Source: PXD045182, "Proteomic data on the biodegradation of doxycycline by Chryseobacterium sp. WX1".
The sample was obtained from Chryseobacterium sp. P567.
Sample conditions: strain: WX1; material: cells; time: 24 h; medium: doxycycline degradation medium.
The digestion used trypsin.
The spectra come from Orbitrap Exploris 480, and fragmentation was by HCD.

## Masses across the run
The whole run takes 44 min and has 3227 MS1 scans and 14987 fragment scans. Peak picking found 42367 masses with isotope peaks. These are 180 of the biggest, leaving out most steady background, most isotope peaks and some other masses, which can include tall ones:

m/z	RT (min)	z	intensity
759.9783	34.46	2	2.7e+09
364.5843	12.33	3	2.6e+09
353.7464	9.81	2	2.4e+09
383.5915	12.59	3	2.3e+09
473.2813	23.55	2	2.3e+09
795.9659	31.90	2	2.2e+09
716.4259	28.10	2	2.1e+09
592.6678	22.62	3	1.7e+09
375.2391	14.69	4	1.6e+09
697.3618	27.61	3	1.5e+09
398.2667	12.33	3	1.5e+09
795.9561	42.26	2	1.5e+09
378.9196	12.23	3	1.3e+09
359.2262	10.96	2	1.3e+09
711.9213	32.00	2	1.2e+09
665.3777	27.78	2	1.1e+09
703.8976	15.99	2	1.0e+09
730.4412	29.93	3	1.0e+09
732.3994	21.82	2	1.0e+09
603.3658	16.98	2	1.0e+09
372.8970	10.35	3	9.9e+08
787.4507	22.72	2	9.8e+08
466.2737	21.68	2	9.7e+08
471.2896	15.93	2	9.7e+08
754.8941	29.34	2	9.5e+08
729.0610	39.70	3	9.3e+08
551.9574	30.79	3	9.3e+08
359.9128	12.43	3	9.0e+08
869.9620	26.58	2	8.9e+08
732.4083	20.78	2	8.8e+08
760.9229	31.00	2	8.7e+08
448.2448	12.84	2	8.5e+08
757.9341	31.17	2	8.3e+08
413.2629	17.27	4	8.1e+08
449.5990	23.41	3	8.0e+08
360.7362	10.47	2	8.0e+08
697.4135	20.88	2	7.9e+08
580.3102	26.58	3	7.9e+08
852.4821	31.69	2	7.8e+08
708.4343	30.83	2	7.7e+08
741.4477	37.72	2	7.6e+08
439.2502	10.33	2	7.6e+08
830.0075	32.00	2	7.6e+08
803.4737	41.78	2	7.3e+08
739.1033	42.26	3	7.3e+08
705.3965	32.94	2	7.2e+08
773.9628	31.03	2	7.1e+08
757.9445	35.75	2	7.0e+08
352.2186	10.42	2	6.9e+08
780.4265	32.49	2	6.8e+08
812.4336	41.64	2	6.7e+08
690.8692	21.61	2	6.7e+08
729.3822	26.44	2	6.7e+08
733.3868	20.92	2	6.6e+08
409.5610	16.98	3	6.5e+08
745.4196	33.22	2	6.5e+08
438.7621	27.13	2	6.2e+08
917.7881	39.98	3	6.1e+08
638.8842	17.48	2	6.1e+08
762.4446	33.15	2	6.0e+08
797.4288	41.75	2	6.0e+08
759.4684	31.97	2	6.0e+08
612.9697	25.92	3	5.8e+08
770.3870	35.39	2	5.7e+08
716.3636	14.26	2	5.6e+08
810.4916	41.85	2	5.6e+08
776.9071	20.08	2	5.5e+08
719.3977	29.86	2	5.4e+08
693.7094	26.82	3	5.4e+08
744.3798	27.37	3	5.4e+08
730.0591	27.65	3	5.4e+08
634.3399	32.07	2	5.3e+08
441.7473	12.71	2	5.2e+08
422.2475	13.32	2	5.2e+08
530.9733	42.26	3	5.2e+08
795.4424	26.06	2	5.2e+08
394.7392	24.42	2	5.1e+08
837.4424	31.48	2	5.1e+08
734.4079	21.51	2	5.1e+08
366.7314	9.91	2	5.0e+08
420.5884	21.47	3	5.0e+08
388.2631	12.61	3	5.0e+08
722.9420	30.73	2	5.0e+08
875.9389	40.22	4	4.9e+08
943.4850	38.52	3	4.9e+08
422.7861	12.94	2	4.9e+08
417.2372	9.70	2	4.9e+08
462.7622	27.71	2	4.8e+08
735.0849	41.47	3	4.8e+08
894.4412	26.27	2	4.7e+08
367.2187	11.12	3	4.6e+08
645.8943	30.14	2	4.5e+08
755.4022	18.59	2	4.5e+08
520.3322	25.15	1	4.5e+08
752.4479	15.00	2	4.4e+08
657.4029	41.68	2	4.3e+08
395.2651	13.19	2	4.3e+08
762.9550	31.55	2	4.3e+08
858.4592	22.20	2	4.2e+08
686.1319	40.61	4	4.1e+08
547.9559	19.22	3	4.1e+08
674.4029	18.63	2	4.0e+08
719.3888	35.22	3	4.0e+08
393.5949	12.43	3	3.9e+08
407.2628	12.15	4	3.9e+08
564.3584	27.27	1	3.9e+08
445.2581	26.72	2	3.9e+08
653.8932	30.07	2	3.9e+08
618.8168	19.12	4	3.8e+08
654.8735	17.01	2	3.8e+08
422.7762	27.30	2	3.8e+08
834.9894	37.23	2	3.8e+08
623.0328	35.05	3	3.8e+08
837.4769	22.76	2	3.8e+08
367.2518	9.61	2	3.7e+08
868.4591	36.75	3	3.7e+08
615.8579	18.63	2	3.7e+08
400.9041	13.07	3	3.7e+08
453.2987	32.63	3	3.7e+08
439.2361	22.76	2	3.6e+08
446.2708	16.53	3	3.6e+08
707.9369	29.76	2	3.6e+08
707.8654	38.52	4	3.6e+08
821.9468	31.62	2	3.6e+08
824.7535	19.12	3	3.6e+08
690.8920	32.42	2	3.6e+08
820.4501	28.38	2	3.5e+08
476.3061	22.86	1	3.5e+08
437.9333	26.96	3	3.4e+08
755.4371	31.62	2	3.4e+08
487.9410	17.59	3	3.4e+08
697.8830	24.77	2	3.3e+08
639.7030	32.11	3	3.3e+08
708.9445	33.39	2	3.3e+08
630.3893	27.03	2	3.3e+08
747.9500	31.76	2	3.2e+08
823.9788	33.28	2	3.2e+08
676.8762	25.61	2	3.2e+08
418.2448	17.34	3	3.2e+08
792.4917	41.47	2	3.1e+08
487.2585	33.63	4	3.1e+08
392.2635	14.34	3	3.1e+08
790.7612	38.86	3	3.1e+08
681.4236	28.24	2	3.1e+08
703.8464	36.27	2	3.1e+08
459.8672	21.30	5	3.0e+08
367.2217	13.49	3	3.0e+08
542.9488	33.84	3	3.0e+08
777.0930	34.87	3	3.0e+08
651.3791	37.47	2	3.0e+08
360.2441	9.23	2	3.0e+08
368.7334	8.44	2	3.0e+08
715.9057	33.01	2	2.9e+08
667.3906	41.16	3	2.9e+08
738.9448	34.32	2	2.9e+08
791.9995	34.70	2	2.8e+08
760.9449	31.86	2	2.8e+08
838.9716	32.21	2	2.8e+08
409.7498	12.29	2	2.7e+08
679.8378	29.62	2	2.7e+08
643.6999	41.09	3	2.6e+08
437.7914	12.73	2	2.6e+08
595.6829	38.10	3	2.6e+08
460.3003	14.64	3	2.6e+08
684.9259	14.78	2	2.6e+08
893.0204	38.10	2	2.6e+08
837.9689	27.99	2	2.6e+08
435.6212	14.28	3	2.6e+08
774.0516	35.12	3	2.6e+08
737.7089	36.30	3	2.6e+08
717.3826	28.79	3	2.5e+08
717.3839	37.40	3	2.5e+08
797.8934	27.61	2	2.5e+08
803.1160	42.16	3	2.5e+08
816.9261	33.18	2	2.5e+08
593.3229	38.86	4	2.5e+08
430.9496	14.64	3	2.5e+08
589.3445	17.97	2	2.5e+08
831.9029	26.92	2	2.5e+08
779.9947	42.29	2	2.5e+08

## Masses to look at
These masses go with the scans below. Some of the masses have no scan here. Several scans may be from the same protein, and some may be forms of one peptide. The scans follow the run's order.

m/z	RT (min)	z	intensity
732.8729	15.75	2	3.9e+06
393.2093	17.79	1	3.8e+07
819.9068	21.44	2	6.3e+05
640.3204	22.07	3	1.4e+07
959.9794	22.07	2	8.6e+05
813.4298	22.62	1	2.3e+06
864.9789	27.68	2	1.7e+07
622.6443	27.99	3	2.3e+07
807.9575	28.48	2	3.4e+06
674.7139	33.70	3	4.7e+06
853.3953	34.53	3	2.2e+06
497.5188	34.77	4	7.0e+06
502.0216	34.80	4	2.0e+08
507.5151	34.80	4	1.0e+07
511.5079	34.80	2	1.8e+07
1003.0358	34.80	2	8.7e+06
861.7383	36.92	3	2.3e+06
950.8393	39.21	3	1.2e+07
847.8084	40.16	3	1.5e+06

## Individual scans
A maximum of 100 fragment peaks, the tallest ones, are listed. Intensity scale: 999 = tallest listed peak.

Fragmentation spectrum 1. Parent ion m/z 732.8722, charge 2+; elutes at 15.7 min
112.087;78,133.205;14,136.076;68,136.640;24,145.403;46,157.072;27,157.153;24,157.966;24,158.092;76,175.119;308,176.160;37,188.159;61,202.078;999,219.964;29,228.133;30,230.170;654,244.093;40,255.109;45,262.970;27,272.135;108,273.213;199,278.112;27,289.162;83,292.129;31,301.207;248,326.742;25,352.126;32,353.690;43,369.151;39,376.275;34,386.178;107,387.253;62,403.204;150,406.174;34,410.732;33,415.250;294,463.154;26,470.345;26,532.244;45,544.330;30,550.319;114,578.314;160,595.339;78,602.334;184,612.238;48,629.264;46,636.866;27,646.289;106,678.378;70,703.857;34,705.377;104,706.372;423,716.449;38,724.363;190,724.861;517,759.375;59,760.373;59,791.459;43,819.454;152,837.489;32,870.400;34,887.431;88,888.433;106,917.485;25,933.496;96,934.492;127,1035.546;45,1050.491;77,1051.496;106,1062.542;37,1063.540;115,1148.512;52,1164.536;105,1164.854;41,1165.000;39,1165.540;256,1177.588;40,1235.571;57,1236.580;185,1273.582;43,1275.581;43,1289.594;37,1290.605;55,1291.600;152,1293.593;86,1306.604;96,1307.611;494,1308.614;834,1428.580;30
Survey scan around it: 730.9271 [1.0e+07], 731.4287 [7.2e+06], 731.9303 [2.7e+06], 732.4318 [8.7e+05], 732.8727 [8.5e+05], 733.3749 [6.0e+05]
Peak assignments:
175.119 y1+ +R
289.162 y2+ +N
403.204 y3+ +N
532.244 y4+ +E
646.289 y5+ +N
759.375 y6+ +I
887.431 y7+ +Q
1050.491 y8+ +Y
1164.536 y9+ +N
301.207 b1+ +[+229.1629]-A
415.250 b2+ +N
578.314 b3+ +Y
706.372 b4+ +Q
819.454 b5+ +I
933.496 b6+ +N
1062.542 b7+ +E
158.092 y1-NH3+
272.135 y2-NH3+
386.178 y3-NH3+
629.264 y5-NH3+
870.400 y7-NH3+
273.213 a1+
387.253 a2+
550.319 a3+
678.378 a4+
791.459 a5+
724.363 precursor-NH3++
406.174 int(NYQ)
112.087 Imm-R-NH3
136.076 Imm-Y
230.170 cleaved tag
Match: [+229.1629]-ANYQINENNR [0.90]; [+229.1629]-ANYQLNENNR [0.10]
The sequence fits with Ile and with Leu.
Protein: TonB-dependent receptor (EU348_07005, A0A411DKP0, Chryseobacterium indologenes)

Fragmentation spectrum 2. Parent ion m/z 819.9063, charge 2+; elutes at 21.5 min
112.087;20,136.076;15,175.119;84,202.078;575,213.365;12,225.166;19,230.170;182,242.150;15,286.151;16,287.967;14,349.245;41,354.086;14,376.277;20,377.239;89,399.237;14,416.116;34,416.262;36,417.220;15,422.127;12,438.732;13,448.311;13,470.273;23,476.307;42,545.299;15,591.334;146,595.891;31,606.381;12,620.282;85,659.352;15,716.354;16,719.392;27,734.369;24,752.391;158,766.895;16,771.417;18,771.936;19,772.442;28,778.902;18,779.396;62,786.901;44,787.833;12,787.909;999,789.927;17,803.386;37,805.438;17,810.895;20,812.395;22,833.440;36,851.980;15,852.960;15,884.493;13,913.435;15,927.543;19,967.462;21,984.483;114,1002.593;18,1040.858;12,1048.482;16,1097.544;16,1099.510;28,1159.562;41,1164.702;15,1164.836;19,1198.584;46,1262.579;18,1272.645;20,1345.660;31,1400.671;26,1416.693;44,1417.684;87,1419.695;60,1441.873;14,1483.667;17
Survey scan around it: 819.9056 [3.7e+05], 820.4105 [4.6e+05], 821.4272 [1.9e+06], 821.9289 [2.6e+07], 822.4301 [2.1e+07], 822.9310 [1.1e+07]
Peak assignments:
175.119 y1+ +R
416.262 y3+ +IQ
545.299 y4+ +E
659.352 y5+ +N
1048.482 y8+ +QNM[+15.9949]
1262.579 y10+ +VD
377.239 b1+ +[+229.1629]-F
476.307 b2+ +V
591.334 b3+ +D
719.392 b4+ +Q
833.440 b5+ +N
286.151 y2-NH3+
399.237 y3-NH3+
984.483 y8-CH4SO+
1099.510 y9-CH4SO+
1198.584 y10-CH4SO+
1159.562 b8-CH4SO+
1272.645 b9-CH4SO+
349.245 a1+
448.311 a2+
805.438 a5+
787.909 precursor-CH4SO++
112.087 Imm-R-NH3
230.170 cleaved tag
Match: [+229.1629]-FVDQNM[+15.9949]NEIQR [0.99]
Protein: Uncharacterized protein (EG352_06325, A0AAD0Z0E6, Chryseobacterium indologenes)

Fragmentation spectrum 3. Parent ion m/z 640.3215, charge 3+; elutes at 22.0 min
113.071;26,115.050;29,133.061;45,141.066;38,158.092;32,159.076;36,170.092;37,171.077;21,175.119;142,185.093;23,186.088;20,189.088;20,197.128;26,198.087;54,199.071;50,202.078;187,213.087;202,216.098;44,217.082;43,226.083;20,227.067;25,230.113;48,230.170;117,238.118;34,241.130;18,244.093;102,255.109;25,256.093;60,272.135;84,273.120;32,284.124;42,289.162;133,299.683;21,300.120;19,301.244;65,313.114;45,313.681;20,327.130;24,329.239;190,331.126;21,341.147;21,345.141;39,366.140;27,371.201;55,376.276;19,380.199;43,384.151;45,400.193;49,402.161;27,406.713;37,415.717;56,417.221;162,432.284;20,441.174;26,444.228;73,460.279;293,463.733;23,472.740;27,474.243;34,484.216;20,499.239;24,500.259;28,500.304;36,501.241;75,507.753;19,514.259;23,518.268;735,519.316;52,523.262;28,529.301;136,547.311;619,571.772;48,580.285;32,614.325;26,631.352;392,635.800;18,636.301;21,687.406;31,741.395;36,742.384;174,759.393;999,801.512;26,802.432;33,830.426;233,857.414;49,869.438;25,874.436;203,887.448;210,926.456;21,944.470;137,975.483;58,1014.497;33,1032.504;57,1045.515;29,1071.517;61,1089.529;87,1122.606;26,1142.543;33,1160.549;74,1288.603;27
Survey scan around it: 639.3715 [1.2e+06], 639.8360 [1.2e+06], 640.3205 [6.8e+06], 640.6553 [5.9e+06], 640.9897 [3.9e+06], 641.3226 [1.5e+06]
Peak assignments:
175.119 y1+ +R
289.162 y2+ +N
417.221 y3+ +Q
518.268 y4+ +T
631.352 y5+ +I
874.436 y7+ +DQ
975.483 y8+ +T
1032.504 y9+ +G
1089.529 y10+ +G
329.239 b1+ +[+229.1629]-V
460.279 b2+ +M
547.311 b3+ +S
759.393 b5+ +PD
830.426 b6+ +A
887.448 b7+ +G
944.470 b8+ +G
1045.515 b9+ +T
1160.549 b10+ +D
1288.603 b11+ +Q
158.092 y1-NH3+
272.135 y2-NH3+
400.193 y3-NH3+
500.259 y4-H2O+
501.241 y4-NH3+
614.325 y5-NH3+
742.384 y6-NH3+
371.201 y6-H2O++
857.414 y7-NH3+
1014.497 y9-H2O+
507.753 y9-H2O++
1071.517 y10-H2O+
529.301 b3-H2O+
869.438 b7-H2O+
926.456 b8-H2O+
1142.543 b10-H2O+
301.244 a1+
432.284 a2+
519.316 a3+
802.432 a6+
115.050 int(GG)
141.066 int(GT-H2O)
159.076 int(GT)
185.093 int(SP)
186.088 int(AGG)
189.088 int(TD-CO)
198.087 int(GGT-H2O)
199.071 int(TD-H2O)
213.087 int(PD)
216.098 int(GGT)
217.082 int(TD)
230.113 int(TQ)
244.093 int(DQ)
284.124 int(PDA)
300.120 int(SPD)
327.130 int(TDQ-H2O)
331.126 int(GGTD)
341.147 int(PDAG)
345.141 int(TDQ)
402.161 int(GTDQ)
230.170 cleaved tag
Match: [+229.1629]-VMSPDAGGTDQITQNR [0.99]
Protein: Vgr family protein (EU348_11690, A0A411DN57, Chryseobacterium indologenes)

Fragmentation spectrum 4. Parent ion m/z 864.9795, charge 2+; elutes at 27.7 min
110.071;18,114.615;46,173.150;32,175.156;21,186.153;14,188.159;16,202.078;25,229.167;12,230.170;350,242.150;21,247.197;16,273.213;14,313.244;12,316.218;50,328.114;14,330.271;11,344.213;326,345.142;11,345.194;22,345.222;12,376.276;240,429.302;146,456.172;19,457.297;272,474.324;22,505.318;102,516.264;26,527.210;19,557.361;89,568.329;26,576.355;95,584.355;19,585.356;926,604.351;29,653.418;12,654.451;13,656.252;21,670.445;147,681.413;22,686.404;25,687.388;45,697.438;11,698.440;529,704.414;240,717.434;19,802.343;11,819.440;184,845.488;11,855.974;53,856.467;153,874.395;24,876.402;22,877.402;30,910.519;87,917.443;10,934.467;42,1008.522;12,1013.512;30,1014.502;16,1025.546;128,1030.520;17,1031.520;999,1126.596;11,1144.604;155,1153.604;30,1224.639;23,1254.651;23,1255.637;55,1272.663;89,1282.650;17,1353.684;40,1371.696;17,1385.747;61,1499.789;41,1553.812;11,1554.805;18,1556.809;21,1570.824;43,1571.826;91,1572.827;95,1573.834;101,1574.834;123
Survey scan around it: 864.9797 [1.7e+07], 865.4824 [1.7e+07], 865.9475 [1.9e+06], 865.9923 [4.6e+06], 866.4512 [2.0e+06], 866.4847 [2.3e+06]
Peak assignments:
376.276 y1+ +K[+229.1629]
505.318 y2+ +E
576.355 y3+ +A
704.414 y4+ +Q
819.440 y5+ +D
934.467 y6+ +D
1031.520 y7+ +P
516.264 y7++
1144.604 y8+ +I
1272.663 y9+ +Q
1385.747 y10+ +I
344.213 b1+ +[+229.1629]-N
457.297 b2+ +I
585.356 b3+ +Q
698.440 b4+ +I
910.519 b6+ +PD
1025.546 b7+ +D
1153.604 b8+ +Q
1224.639 b9+ +A
1353.684 b10+ +E
686.404 y4-H2O+
687.388 y4-NH3+
917.443 y6-NH3+
1013.512 y7-H2O+
1014.502 y7-NH3+
1126.596 y8-H2O+
1254.651 y9-H2O+
1255.637 y9-NH3+
568.329 b3-NH3+
681.413 b4-NH3+
1008.522 b7-NH3+
316.218 a1+
429.302 a2+
557.361 a3+
670.445 a4+
855.974 precursor-H2O++
856.467 precursor-NH3++
242.150 int(IQ)
328.114 int(PDD)
456.172 int(PDDQ)
527.210 int(PDDQA)
656.252 int(PDDQAE)
230.170 cleaved tag
Match: [+229.1629]-NIQIPDDQAEK[+229.1629] [0.99]
Protein: Acyl carrier protein (acpP, A0A0N0IUJ0, Chryseobacterium indologenes)

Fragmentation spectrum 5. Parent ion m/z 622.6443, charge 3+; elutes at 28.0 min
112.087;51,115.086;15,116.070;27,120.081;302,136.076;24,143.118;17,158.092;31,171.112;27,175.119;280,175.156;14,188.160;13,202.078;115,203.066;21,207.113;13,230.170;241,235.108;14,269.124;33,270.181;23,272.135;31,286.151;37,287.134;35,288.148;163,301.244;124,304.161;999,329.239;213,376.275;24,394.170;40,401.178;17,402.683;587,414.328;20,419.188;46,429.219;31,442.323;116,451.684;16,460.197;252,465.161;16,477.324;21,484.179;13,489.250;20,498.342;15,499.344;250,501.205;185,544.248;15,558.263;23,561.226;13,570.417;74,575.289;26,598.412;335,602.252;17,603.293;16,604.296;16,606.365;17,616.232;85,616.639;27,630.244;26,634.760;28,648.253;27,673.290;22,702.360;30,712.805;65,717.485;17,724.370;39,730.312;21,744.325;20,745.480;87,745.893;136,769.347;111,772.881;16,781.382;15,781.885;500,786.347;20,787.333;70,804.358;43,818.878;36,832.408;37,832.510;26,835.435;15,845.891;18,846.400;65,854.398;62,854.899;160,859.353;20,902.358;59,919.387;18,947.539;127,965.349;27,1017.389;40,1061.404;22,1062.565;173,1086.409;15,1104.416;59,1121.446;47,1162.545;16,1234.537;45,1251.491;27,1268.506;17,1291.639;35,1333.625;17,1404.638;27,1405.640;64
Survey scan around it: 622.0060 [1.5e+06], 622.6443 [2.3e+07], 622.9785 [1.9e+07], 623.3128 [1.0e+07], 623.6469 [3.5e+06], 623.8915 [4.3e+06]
Peak assignments:
175.119 y1+ +R
304.161 y2+ +E
419.188 y3+ +D
575.289 y4+ +R
288.148 y4++
804.358 y7+ +GGD
402.683 y7++
919.387 y8+ +D
460.197 y8++
1121.446 y10+ +SD
561.226 y10++
1268.506 y11+ +F
634.760 y11++
712.805 y13++ +GV
769.347 y14++ +I
329.239 b1+ +[+229.1629]-V
442.323 b2+ +I
499.344 b3+ +G
598.412 b4+ +V
745.480 b5+ +F
832.510 b6+ +S
947.539 b7+ +D
1062.565 b8+ +D
1291.639 b11+ +GGD
724.370 b12++ +R
781.885 b13++ +D
846.400 b14++ +E
158.092 y1-NH3+
286.151 y2-H2O+
287.134 y2-NH3+
401.178 y3-H2O+
558.263 y4-NH3+
673.290 y5-NH3+
730.312 y6-NH3+
786.347 y7-H2O+
787.333 y7-NH3+
394.170 y7-NH3++
902.358 y8-NH3+
451.684 y8-NH3++
1017.389 y9-NH3+
1104.416 y10-NH3+
1251.491 y11-NH3+
772.881 b13-H2O++
301.244 a1+
414.328 a2+
570.417 a4+
717.485 a5+
616.639 precursor-H2O+++
143.118 int(IG-CO)
171.112 int(IG)
203.066 int(SD)
207.113 int(FS-CO)
235.108 int(FS)
270.181 int(IGV)
272.135 int(DR)
465.161 int(FSDD)
112.087 Imm-R-NH3
120.081 Imm-F
230.170 cleaved tag
Match: [+229.1629]-VIGVFSDDGGDRDER [0.99]
Protein: ABC transporter permease (EG352_10475, A0A1Z3W3Y0, Chryseobacterium indologenes)

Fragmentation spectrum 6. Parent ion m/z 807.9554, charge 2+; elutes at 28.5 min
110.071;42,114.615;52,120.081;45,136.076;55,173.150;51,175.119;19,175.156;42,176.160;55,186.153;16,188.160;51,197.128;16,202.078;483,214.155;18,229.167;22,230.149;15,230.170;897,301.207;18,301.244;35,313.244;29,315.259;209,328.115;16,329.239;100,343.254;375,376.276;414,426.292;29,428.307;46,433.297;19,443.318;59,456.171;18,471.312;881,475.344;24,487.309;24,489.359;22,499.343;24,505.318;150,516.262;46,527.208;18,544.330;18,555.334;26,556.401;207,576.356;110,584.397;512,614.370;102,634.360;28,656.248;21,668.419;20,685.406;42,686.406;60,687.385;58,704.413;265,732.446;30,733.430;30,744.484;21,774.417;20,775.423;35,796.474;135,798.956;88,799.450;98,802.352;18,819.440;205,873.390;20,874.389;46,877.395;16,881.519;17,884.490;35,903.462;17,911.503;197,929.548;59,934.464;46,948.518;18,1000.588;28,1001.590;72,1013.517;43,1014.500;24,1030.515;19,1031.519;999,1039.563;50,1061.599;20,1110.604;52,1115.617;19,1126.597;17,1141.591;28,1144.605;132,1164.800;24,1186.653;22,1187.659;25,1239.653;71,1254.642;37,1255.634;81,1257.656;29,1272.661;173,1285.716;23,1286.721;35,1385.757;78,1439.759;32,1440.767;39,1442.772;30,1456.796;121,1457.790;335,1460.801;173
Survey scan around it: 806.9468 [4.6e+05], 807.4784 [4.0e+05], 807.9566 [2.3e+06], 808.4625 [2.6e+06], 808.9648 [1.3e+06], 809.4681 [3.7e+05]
Compared with scan 4, the neutral mass is about 114.05 Da lighter. Shared peaks include scan 4's y3+, y4+, y5+, y6+, y7+, y7++, y8+ and y9+. Shifted by that mass: scan 4's b2+ to 343.254 (b1+ here), b3+ to 471.312 (b2+ here), b4+ to 584.397 (b3+ here), b6+ to 796.474 (b5+ here), b7+ to 911.503 (b6+ here).
Peak assignments:
376.276 y1+ +K[+229.1629]
505.318 y2+ +E
576.356 y3+ +A
704.413 y4+ +Q
819.440 y5+ +D
934.464 y6+ +D
1031.519 y7+ +P
516.262 y7++
1144.605 y8+ +I
1272.661 y9+ +Q
343.254 b1+ +[+229.1629]-I
471.312 b2+ +Q
584.397 b3+ +I
796.474 b5+ +PD
911.503 b6+ +D
1039.563 b7+ +Q
1110.604 b8+ +A
487.309 y2-H2O+
686.406 y4-H2O+
687.385 y4-NH3+
1013.517 y7-H2O+
1014.500 y7-NH3+
1126.597 y8-H2O+
1254.642 y9-H2O+
1255.634 y9-NH3+
315.259 a1+
443.318 a2+
556.401 a3+
798.956 precursor-H2O++
799.450 precursor-NH3++
328.115 int(PDD)
456.171 int(PDDQ)
527.208 int(PDDQA)
656.248 int(PDDQAE)
230.170 cleaved tag
Match: [+229.1629]-IQIPDDQAEK[+229.1629] [0.99]
Protein: Acyl carrier protein (acpP, A0A0N0IUJ0, Chryseobacterium indologenes)

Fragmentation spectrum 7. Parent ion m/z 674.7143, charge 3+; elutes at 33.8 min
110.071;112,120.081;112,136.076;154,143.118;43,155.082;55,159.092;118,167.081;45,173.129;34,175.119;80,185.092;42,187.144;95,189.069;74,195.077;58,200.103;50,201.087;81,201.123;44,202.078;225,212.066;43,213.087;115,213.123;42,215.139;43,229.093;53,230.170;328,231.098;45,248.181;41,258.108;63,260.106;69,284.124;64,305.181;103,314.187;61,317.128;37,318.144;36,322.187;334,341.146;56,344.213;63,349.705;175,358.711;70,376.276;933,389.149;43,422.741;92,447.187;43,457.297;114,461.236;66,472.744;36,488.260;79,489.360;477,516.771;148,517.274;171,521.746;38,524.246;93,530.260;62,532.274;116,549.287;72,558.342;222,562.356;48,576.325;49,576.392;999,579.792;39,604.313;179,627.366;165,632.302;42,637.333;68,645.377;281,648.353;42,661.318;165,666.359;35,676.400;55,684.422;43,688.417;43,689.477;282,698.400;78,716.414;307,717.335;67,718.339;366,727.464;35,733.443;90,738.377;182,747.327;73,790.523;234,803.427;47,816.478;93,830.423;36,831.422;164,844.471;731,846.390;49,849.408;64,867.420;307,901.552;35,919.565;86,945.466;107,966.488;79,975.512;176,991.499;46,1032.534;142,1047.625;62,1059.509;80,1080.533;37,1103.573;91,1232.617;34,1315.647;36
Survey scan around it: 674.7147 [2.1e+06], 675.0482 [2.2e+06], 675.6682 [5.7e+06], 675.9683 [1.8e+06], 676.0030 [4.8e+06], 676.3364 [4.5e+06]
Peak assignments:
376.276 y1+ +K[+229.1629]
489.360 y2+ +I
576.392 y3+ +S
689.477 y4+ +L
790.523 y5+ +T
919.565 y6+ +E
1047.625 y8+ +GA
344.213 b1+ +[+229.1629]-N
457.297 b2+ +L
558.342 b3+ +T
645.377 b4+ +S
716.414 b5+ +A
844.471 b6+ +Q
975.512 b7+ +M
1032.534 b8+ +G
1103.573 b9+ +A
1232.617 b10+ +E
901.552 y6-H2O+
627.366 b4-H2O+
698.400 b5-H2O+
1315.647 b11-H2O+
688.417 a5+
816.478 a6+
173.129 int(LS-CO)
187.144 int(LT-CO)
189.069 int(MG)
200.103 int(AQ)
201.087 int(AE)
201.123 int(LS)
213.087 int(ET-H2O)
215.139 int(LT)
231.098 int(ET)
258.108 int(GAE)
260.106 int(QM)
317.128 int(QMG)
389.149 int(MGAE)
230.170 cleaved tag
Match: [+229.1629]-NLTSAQMGAETLSIK[+229.1629] [0.99]
Protein: TonB-dependent receptor (EU348_07005, A0A411DKP0, Chryseobacterium indologenes)

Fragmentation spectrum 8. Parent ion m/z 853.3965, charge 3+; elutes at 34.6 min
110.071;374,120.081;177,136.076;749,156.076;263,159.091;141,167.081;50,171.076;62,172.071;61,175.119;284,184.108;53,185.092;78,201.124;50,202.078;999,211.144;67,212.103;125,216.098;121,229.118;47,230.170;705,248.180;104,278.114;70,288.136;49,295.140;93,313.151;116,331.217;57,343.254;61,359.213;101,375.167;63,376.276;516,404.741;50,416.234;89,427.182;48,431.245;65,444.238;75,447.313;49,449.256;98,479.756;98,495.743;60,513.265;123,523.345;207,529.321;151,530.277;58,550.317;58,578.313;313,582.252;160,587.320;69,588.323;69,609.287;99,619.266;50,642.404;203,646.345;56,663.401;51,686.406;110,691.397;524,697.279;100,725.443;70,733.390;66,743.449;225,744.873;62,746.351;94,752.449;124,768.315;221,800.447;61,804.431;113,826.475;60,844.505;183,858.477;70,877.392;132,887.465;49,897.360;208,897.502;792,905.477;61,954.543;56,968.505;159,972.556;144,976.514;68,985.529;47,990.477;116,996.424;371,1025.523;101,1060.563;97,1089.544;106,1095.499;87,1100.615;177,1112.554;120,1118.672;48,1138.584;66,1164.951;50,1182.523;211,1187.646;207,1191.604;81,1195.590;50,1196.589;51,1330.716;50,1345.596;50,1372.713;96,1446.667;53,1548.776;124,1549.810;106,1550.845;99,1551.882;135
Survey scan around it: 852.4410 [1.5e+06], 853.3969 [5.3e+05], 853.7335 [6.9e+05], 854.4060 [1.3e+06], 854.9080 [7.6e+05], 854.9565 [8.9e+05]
Peak assignments:
175.119 y1+ +R
582.252 y4+ +EYD
697.279 y5+ +D
768.315 y6+ +A
897.360 y7+ +E
996.424 y8+ +V
1095.499 y9+ +V
1182.523 y10+ +S
1345.596 y11+ +Y
431.245 b2+ +[+229.1629]-SN
578.313 b3+ +F
691.397 b4+ +L
968.505 b6+ +YN
1025.523 b7+ +G
1112.554 b8+ +S
1195.590 b9-H2O+
1196.589 b9-NH3+
550.317 a3+
663.401 a4+
120.081 Imm-F
136.076 Imm-Y
230.170 cleaved tag
Match: [+229.1629]-SNFLYNGSTYSVVEADEYDR [0.90]
Protein: UDP-N-acetylmuramate--L-alanine ligase (murC, A0AAD0YXH2, Chryseobacterium indologenes)

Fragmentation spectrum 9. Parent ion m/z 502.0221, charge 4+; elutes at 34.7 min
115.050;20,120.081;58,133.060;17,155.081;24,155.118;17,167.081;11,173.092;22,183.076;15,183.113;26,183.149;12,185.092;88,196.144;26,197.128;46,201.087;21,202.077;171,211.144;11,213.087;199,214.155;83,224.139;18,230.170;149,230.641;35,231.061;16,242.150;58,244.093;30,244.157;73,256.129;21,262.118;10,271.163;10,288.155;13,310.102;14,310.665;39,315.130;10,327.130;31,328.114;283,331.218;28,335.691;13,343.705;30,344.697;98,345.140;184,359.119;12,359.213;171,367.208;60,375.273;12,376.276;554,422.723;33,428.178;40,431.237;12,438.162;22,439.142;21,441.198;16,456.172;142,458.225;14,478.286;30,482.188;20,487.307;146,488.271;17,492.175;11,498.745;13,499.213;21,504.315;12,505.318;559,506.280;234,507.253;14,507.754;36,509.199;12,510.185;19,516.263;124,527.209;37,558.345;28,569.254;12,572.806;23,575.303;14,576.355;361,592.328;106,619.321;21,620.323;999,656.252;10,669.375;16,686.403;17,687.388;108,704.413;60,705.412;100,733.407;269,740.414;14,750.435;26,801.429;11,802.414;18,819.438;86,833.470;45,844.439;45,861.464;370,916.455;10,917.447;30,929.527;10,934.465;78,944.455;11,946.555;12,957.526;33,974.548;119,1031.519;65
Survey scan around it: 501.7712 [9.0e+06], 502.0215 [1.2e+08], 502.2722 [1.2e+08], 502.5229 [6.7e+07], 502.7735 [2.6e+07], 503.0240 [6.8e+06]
Compared with scan 4, this peptide measures about 276.11 Da heavier. Recurring here: scan 4's y1+, y2+, y3+, y4+, y5+, y6+, y7+ and y7++. Moved by the same mass: scan 4's b1+ to 620.323 (b3+ here), b2+ to 733.407 (b4+ here), b3+ to 861.464 (b5+ here), b4+ to 974.548 (b6+ here).
Peak assignments:
376.276 y1+ +K[+229.1629]
505.318 y2+ +E
576.355 y3+ +A
704.413 y4+ +Q
819.438 y5+ +D
934.465 y6+ +D
1031.519 y7+ +P
516.263 y7++
572.806 y8++ +I
359.213 b1+ +[+229.1629]-E
506.280 b2+ +F
620.323 b3+ +N
733.407 b4+ +I
861.464 b5+ +Q
974.548 b6+ +I
487.307 y2-H2O+
244.157 y2-H2O++
558.345 y3-H2O+
686.403 y4-H2O+
687.388 y4-NH3+
343.705 y4-H2O++
801.429 y5-H2O+
802.414 y5-NH3+
916.455 y6-H2O+
917.447 y6-NH3+
507.253 y7-H2O++
507.754 y7-NH3++
488.271 b2-H2O+
844.439 b5-NH3+
957.526 b6-NH3+
331.218 a1+
478.286 a2+
592.328 a3+
705.412 a4+
833.470 a5+
946.555 a6+
173.092 int(AE-CO)
183.076 int(AE-H2O)
183.149 int(IP-CO)
185.092 int(PD-CO)
201.087 int(AE)
211.144 int(IP)
213.087 int(PD)
214.155 int(IQ-CO)
231.061 int(DD)
242.150 int(IQ)
244.093 int(DQ)
262.118 int(FN)
315.130 int(DQA)
328.114 int(PDD)
359.119 int(DDQ)
441.198 int(IPDD)
456.172 int(PDDQ)
527.209 int(PDDQA)
656.252 int(PDDQAE)
120.081 Imm-F
230.170 cleaved tag
Match: [+229.1629]-EFNIQIPDDQAEK[+229.1629] [0.99]
Protein: Acyl carrier protein (acpP, A0A0N0IUJ0, Chryseobacterium indologenes)

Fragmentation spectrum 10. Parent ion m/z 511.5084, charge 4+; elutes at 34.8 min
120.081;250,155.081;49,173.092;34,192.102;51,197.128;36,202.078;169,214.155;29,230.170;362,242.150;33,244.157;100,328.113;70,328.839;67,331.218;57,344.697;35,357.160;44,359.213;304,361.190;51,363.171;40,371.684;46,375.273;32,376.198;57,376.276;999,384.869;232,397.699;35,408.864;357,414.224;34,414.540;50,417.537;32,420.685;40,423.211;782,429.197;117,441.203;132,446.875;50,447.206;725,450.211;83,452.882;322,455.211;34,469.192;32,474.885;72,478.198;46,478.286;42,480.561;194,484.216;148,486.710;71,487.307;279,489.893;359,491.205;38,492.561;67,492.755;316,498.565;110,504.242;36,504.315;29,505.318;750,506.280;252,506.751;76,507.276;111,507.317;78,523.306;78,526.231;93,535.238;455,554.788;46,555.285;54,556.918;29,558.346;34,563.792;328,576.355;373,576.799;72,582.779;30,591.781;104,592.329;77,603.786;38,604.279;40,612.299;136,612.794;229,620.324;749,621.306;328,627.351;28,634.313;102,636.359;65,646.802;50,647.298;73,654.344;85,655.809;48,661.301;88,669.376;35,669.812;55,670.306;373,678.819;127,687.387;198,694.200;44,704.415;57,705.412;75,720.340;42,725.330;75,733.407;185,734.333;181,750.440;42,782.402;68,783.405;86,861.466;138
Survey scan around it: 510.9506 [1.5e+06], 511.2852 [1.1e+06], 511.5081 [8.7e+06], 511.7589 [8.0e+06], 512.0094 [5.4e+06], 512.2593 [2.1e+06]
Against scan 9, this peptide measures about 37.95 Da heavier. The peaks in common include that scan's b2+, b3+, b4+, b5+, y1+, y2+, y3+ and y4+. Shifted by that mass, divided by the ion's charge: scan 9's y7++ to 535.238, y8++ to 591.781.
Peak assignments:
376.276 y1+ +K[+229.1629]
505.318 y2+ +E
576.355 y3+ +A
704.415 y4+ +Q
429.197 y5++ +D[+37.9469]
486.710 y6++ +D
535.238 y7++ +P
591.781 y8++ +I
655.809 y9++ +Q
359.213 b1+ +[+229.1629]-E
506.280 b2+ +F
620.324 b3+ +N
733.407 b4+ +I
861.466 b5+ +Q
487.307 y2-H2O+
244.157 y2-H2O++
558.346 y3-H2O+
687.387 y4-NH3+
420.685 y5-NH3++
478.198 y6-NH3++
526.231 y7-H2O++
582.779 y8-H2O++
646.802 y9-H2O++
647.298 y9-NH3++
331.218 a1+
478.286 a2+
592.329 a3+
705.412 a4+
214.155 int(IQ-CO)
242.150 int(IQ)
694.200 int(PDD[+37.9469]QAE)
120.081 Imm-F
230.170 cleaved tag
Match: [+229.1629]-EFNIQIPDDQAEK[+229.1629] + a calcium ion in place of two protons (+37.947 Da) (site open) [0.90]
Protein: Acyl carrier protein (acpP, A0A0N0IUJ0, Chryseobacterium indologenes)

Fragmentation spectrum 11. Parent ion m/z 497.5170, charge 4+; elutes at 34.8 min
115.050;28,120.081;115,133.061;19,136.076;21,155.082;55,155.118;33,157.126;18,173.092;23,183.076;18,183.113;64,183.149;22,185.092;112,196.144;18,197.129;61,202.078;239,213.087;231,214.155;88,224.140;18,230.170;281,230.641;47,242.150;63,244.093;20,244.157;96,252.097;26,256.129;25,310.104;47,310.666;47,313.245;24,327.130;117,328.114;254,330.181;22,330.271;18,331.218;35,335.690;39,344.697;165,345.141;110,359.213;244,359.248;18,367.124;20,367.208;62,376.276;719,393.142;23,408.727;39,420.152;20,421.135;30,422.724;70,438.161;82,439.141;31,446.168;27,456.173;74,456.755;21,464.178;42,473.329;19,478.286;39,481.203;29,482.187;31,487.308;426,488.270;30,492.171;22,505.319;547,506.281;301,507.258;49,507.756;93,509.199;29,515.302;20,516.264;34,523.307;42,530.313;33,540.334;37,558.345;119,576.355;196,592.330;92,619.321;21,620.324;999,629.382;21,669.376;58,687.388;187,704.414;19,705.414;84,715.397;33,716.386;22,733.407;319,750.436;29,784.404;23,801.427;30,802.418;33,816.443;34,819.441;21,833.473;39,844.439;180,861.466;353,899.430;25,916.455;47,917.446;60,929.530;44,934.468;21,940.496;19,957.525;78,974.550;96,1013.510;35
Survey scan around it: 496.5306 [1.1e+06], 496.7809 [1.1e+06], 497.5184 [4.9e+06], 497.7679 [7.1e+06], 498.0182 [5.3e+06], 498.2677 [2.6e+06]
Peak assignments: none made
Match: not identified

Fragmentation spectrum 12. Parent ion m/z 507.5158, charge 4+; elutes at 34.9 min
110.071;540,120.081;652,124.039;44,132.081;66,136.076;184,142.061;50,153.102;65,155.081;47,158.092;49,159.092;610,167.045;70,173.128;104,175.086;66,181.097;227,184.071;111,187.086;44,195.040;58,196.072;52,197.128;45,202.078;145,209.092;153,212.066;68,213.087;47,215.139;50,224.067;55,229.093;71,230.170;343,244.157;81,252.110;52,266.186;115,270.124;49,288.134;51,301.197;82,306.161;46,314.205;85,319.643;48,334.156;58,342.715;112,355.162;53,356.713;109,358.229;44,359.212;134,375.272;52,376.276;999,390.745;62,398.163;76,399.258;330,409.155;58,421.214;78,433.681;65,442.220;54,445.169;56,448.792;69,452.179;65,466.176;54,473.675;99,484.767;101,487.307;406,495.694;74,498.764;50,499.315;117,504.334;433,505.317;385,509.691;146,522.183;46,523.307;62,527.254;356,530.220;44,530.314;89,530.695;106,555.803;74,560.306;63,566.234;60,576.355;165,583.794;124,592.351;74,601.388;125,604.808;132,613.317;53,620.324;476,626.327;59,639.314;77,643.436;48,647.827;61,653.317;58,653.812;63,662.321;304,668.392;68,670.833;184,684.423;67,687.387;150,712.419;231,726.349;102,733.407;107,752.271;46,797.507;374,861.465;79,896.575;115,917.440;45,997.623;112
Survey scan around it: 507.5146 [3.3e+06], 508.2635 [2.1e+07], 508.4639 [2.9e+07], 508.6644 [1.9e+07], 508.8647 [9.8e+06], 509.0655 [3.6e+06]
Relative to scan 9, this peptide measures about 21.97 Da heavier. Shared peaks include scan 9's b1+, b3+, b4+, b5+, y1+, y2+ and y3+. Shifted by that mass, divided by the ion's charge: that scan's y7++ to 527.254, y8++ to 583.794.
Peak assignments:
376.276 y1+ +K[+229.1629]
505.317 y2+ +E
576.355 y3+ +A
421.214 y5++ +D[+21.9819]Q
527.254 y7++ +PD
583.794 y8++ +I
647.827 y9++ +Q
359.212 b1+ +[+229.1629]-E
620.324 b3+ +FN
733.407 b4+ +I
861.465 b5+ +Q
487.307 y2-H2O+
244.157 y2-H2O++
687.387 y4-NH3+
639.314 y9-NH3++
120.081 Imm-F
230.170 cleaved tag
Match: [+229.1629]-EFNIQIPDDQAEK[+229.1629] and a sodium ion in place of a proton (+21.982 Da), position not fixed by the fragments [0.90]
Protein: Acyl carrier protein (acpP, A0A0N0IUJ0, Chryseobacterium indologenes)

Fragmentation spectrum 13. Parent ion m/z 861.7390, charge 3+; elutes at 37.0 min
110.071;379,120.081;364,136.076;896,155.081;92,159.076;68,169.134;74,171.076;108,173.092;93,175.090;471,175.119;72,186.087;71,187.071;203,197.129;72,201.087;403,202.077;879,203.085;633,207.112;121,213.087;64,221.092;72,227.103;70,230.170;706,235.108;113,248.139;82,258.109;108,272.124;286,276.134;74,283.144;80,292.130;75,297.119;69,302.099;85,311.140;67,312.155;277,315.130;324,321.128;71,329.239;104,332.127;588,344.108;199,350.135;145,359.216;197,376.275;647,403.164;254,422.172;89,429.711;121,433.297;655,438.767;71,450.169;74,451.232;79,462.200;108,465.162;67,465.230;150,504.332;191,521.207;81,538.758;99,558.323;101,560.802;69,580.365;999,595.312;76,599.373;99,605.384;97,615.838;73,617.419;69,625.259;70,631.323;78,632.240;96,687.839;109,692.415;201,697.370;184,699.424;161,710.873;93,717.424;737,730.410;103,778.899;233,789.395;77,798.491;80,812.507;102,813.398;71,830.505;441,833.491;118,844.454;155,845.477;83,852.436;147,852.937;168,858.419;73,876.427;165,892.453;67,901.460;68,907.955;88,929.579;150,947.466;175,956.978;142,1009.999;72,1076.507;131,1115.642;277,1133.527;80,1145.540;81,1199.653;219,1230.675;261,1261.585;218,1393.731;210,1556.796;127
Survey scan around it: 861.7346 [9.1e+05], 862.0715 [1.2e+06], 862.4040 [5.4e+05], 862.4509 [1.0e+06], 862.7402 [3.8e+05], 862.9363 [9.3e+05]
Peak assignments:
376.275 y1+ +K[+229.1629]
433.297 y2+ +G
580.365 y3+ +F
717.424 y4+ +H
359.216 y4++
830.505 y5+ +L
929.579 y6+ +V
1115.642 y8+ +GE
558.323 y8++
1230.675 y9+ +D
615.838 y9++
1393.731 y10+ +Y
697.370 y10++
1556.796 y11+ +Y
778.899 y11++
852.436 y12++ +F
203.085 b2+ +MA
332.127 b3+ +E
403.164 b4+ +A
907.955 y13-NH3++
175.090 a2+
159.076 int(GE-CO)
173.092 int(AE-CO)
187.071 int(GE)
201.087 int(AE)
207.112 int(AY-CO)
221.092 int(YG)
235.108 int(AY)
248.139 int(QF-CO)
258.109 int(EQ)
272.124 int(AEA)
276.134 int(QF)
283.144 int(FY-CO)
292.130 int(AYG)
297.119 int(GEQ-H2O)
302.099 int(DGE)
311.140 int(FY)
315.130 int(GEQ)
350.135 int(YGE)
462.200 int(GEQF)
465.162 int(YDGE)
110.071 Imm-H
120.081 Imm-F
136.076 Imm-Y
230.170 cleaved tag
852.937 y12++ iso1
Match: MAEAYGEQFYYDGEVLHFGK[+229.1629] [0.99]
Protein: Vgr family protein (EU348_11690, A0A411DN57, Chryseobacterium indologenes)

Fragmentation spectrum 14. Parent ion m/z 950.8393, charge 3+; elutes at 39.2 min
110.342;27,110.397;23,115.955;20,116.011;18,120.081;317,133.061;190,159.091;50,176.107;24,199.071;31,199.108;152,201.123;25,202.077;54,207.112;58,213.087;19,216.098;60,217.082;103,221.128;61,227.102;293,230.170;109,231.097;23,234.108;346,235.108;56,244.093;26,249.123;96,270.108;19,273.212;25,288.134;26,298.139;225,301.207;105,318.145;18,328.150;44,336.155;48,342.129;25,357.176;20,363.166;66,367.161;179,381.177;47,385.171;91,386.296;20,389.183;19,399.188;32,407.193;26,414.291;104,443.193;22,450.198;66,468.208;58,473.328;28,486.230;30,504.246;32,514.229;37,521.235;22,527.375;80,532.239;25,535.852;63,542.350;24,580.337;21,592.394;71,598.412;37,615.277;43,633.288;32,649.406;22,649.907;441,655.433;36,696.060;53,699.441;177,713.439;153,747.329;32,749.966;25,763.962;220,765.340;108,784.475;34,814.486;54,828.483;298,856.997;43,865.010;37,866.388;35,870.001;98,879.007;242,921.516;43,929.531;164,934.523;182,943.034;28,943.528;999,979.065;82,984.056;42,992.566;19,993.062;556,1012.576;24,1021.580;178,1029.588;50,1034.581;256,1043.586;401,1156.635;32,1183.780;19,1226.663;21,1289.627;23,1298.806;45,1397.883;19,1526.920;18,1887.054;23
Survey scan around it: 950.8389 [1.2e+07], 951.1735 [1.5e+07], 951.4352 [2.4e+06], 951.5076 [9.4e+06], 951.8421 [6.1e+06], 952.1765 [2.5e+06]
Peak assignments:
133.061 y1+ +N
234.108 y2+ +T
381.177 y3+ +F
468.208 y4+ +S
765.340 y7+ +PEA
866.388 y8+ +T
301.207 b1+ +[+229.1629]-A
414.291 b2+ +I
527.375 b3+ +I
598.412 b4+ +A
713.439 b5+ +D
535.852 b6++ +K[+229.1629]
1183.780 b7+ +L
592.394 b7++
1298.806 b8+ +D
649.907 b8++
1397.883 b9+ +V
699.441 b9++
1526.920 b10+ +E
763.962 b10++
828.483 b11++ +E
879.007 b12++ +T
943.528 b13++ +E
993.062 b14++ +V
1043.586 b15++ +T
1156.635 b17++ +PE
216.098 y2-H2O+
217.082 y2-NH3+
363.166 y3-H2O+
450.198 y4-H2O+
521.235 y5-H2O+
747.329 y7-H2O+
870.001 b12-H2O++
934.523 b13-H2O++
984.056 b14-H2O++
1034.581 b15-H2O++
1226.663 b19-H2O++
273.212 a1+
386.296 a2+
199.108 int(TP)
201.123 int(VT)
207.112 int(SF-CO)
213.087 int(ET-H2O)
221.128 int(FT-CO)
227.102 int(PE)
231.097 int(ET)
235.108 int(SF)
249.123 int(FT)
298.139 int(PEA)
318.145 int(SFT-H2O)
328.150 int(TPE)
336.155 int(SFT)
385.171 int(PEAS)
399.188 int(TPEA)
407.193 int(ASFT)
532.239 int(PEASF)
633.288 int(PEASFT)
120.081 Imm-F
230.170 cleaved tag
Match: [+229.1629]-AIIADK[+229.1629]LDVEETEVTPEASFTN [0.99]
Protein: Acyl carrier protein (acpP, A0A0N0IUJ0, Chryseobacterium indologenes)

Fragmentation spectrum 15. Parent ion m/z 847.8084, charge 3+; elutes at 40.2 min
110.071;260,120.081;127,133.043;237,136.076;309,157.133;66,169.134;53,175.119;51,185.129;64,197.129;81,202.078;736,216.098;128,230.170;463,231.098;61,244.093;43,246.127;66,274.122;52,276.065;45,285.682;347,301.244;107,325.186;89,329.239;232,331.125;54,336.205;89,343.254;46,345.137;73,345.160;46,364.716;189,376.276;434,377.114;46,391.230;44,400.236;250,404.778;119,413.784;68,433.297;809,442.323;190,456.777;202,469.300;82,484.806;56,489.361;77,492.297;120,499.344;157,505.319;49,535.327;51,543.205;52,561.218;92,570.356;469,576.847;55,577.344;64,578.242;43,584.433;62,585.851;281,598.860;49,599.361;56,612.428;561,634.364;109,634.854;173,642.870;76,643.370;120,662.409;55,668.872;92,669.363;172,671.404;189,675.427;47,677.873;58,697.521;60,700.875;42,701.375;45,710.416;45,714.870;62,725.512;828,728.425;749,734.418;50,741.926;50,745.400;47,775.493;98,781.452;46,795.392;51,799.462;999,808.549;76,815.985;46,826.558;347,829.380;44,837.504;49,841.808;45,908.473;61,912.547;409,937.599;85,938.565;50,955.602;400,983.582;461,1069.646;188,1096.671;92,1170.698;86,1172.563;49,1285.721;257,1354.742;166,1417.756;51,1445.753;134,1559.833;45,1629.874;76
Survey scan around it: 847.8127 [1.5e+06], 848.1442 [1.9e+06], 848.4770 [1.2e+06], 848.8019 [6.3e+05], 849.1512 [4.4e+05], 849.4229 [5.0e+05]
Peak assignments:
376.276 y1+ +K[+229.1629]
433.297 y2+ +G
570.356 y3+ +H
285.682 y3++
671.404 y4+ +T
336.205 y4++
728.425 y5+ +G
364.716 y5++
799.462 y6+ +A
400.236 y6++
912.547 y7+ +I
456.777 y7++
983.582 y8+ +A
492.297 y8++
1096.671 y9+ +I
329.239 b1+ +[+229.1629]-V
442.323 b2+ +L
499.344 b3+ +G
612.428 b4+ +L
725.512 b5+ +I
826.558 b6+ +T
955.602 b7+ +E
1069.646 b8+ +N
1170.698 b9+ +T
1285.721 b10+ +D
1445.753 b11+ +C[+57.0215]
1629.874 b13+ +IA
710.416 y5-H2O+
781.452 y6-H2O+
391.230 y6-H2O++
808.549 b6-H2O+
937.599 b7-H2O+
301.244 a1+
584.433 a4+
697.521 a5+
1417.756 a11+
841.808 precursor-H2O+++
157.133 int(IA-CO)
185.129 int(IA)
216.098 int(NT)
231.098 int(TE)
244.093 int(EN)
246.127 int(C[+57.0215]I-CO)
274.122 int(C[+57.0215]I)
276.065 int(DC[+57.0215])
331.125 int(NTD)
345.160 int(C[+57.0215]IA)
377.114 int(TDC[+57.0215])
110.071 Imm-H
133.043 Imm-C(cam)
230.170 cleaved tag
Match: [+229.1629]-VLGLITENTDC[+57.0215]IAIAGTHGK[+229.1629] [0.99]
Protein: a variant or close relative of UDP-N-acetylmuramate--L-alanine ligase (murC, A0AAD0YXH2, Chryseobacterium indologenes)

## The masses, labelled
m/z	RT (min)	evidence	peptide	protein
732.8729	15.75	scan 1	[+229.1629]-ANYQINENNR	TonB-dependent receptor (A0A411DKP0)
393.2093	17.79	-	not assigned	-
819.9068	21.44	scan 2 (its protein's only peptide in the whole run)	[+229.1629]-FVDQNM[+15.9949]NEIQR	Uncharacterized protein (A0AAD0Z0E6) (rests on one peptide)
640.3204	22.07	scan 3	[+229.1629]-VMSPDAGGTDQITQNR	Vgr family protein (A0A411DN57)
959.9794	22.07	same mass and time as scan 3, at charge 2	[+229.1629]-VMSPDAGGTDQITQNR	Vgr family protein (A0A411DN57)
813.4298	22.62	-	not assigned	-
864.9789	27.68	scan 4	[+229.1629]-NIQIPDDQAEK[+229.1629]	acpP
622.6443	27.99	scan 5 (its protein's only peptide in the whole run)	[+229.1629]-VIGVFSDDGGDRDER	ABC transporter permease (A0A1Z3W3Y0) (rests on one peptide)
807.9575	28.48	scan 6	[+229.1629]-IQIPDDQAEK[+229.1629]	acpP
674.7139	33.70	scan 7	[+229.1629]-NLTSAQMGAETLSIK[+229.1629]	TonB-dependent receptor (A0A411DKP0)
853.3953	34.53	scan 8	[+229.1629]-SNFLYNGSTYSVVEADEYDR	murC
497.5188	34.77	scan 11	not assigned	-
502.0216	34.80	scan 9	[+229.1629]-EFNIQIPDDQAEK[+229.1629]	acpP
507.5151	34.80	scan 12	[+229.1629]-EFNIQIPDDQAEK[+229.1629], carrying a sodium ion in place of a proton (+21.982 Da) at an undetermined site	acpP
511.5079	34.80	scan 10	[+229.1629]-EFNIQIPDDQAEK[+229.1629] with a calcium ion in place of two protons (+37.947 Da); the site is not settled	acpP
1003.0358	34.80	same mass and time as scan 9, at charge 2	[+229.1629]-EFNIQIPDDQAEK[+229.1629]	acpP
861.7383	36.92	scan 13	MAEAYGEQFYYDGEVLHFGK[+229.1629]	Vgr family protein (A0A411DN57)
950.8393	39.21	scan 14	[+229.1629]-AIIADK[+229.1629]LDVEETEVTPEASFTN	acpP
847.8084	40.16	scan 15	[+229.1629]-VLGLITENTDC[+57.0215]IAIAGTHGK[+229.1629]	a variant or close relative of murC

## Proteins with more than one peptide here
- Scans 1 and 7: 2 peptides of TonB-dependent receptor (EU348_07005, A0A411DKP0, Chryseobacterium indologenes). These scans cover residues 125-139 and 303-312 of its 776 residues.
- Scans 3 and 13: 2 peptides of Vgr family protein (EU348_11690, A0A411DN57, Chryseobacterium indologenes). These scans cover residues 200-219 and 431-446 of its 641 residues.
- Scans 4, 6, 9, 10, 12 and 14: 4 peptides of Acyl carrier protein (acpP, A0A0N0IUJ0, Chryseobacterium indologenes). These scans cover residues 10-31 and 50-62 of its 79 residues.
- Scans 8 and 15: 2 peptides of UDP-N-acetylmuramate--L-alanine ligase (murC, A0AAD0YXH2, Chryseobacterium indologenes) or of its close relatives.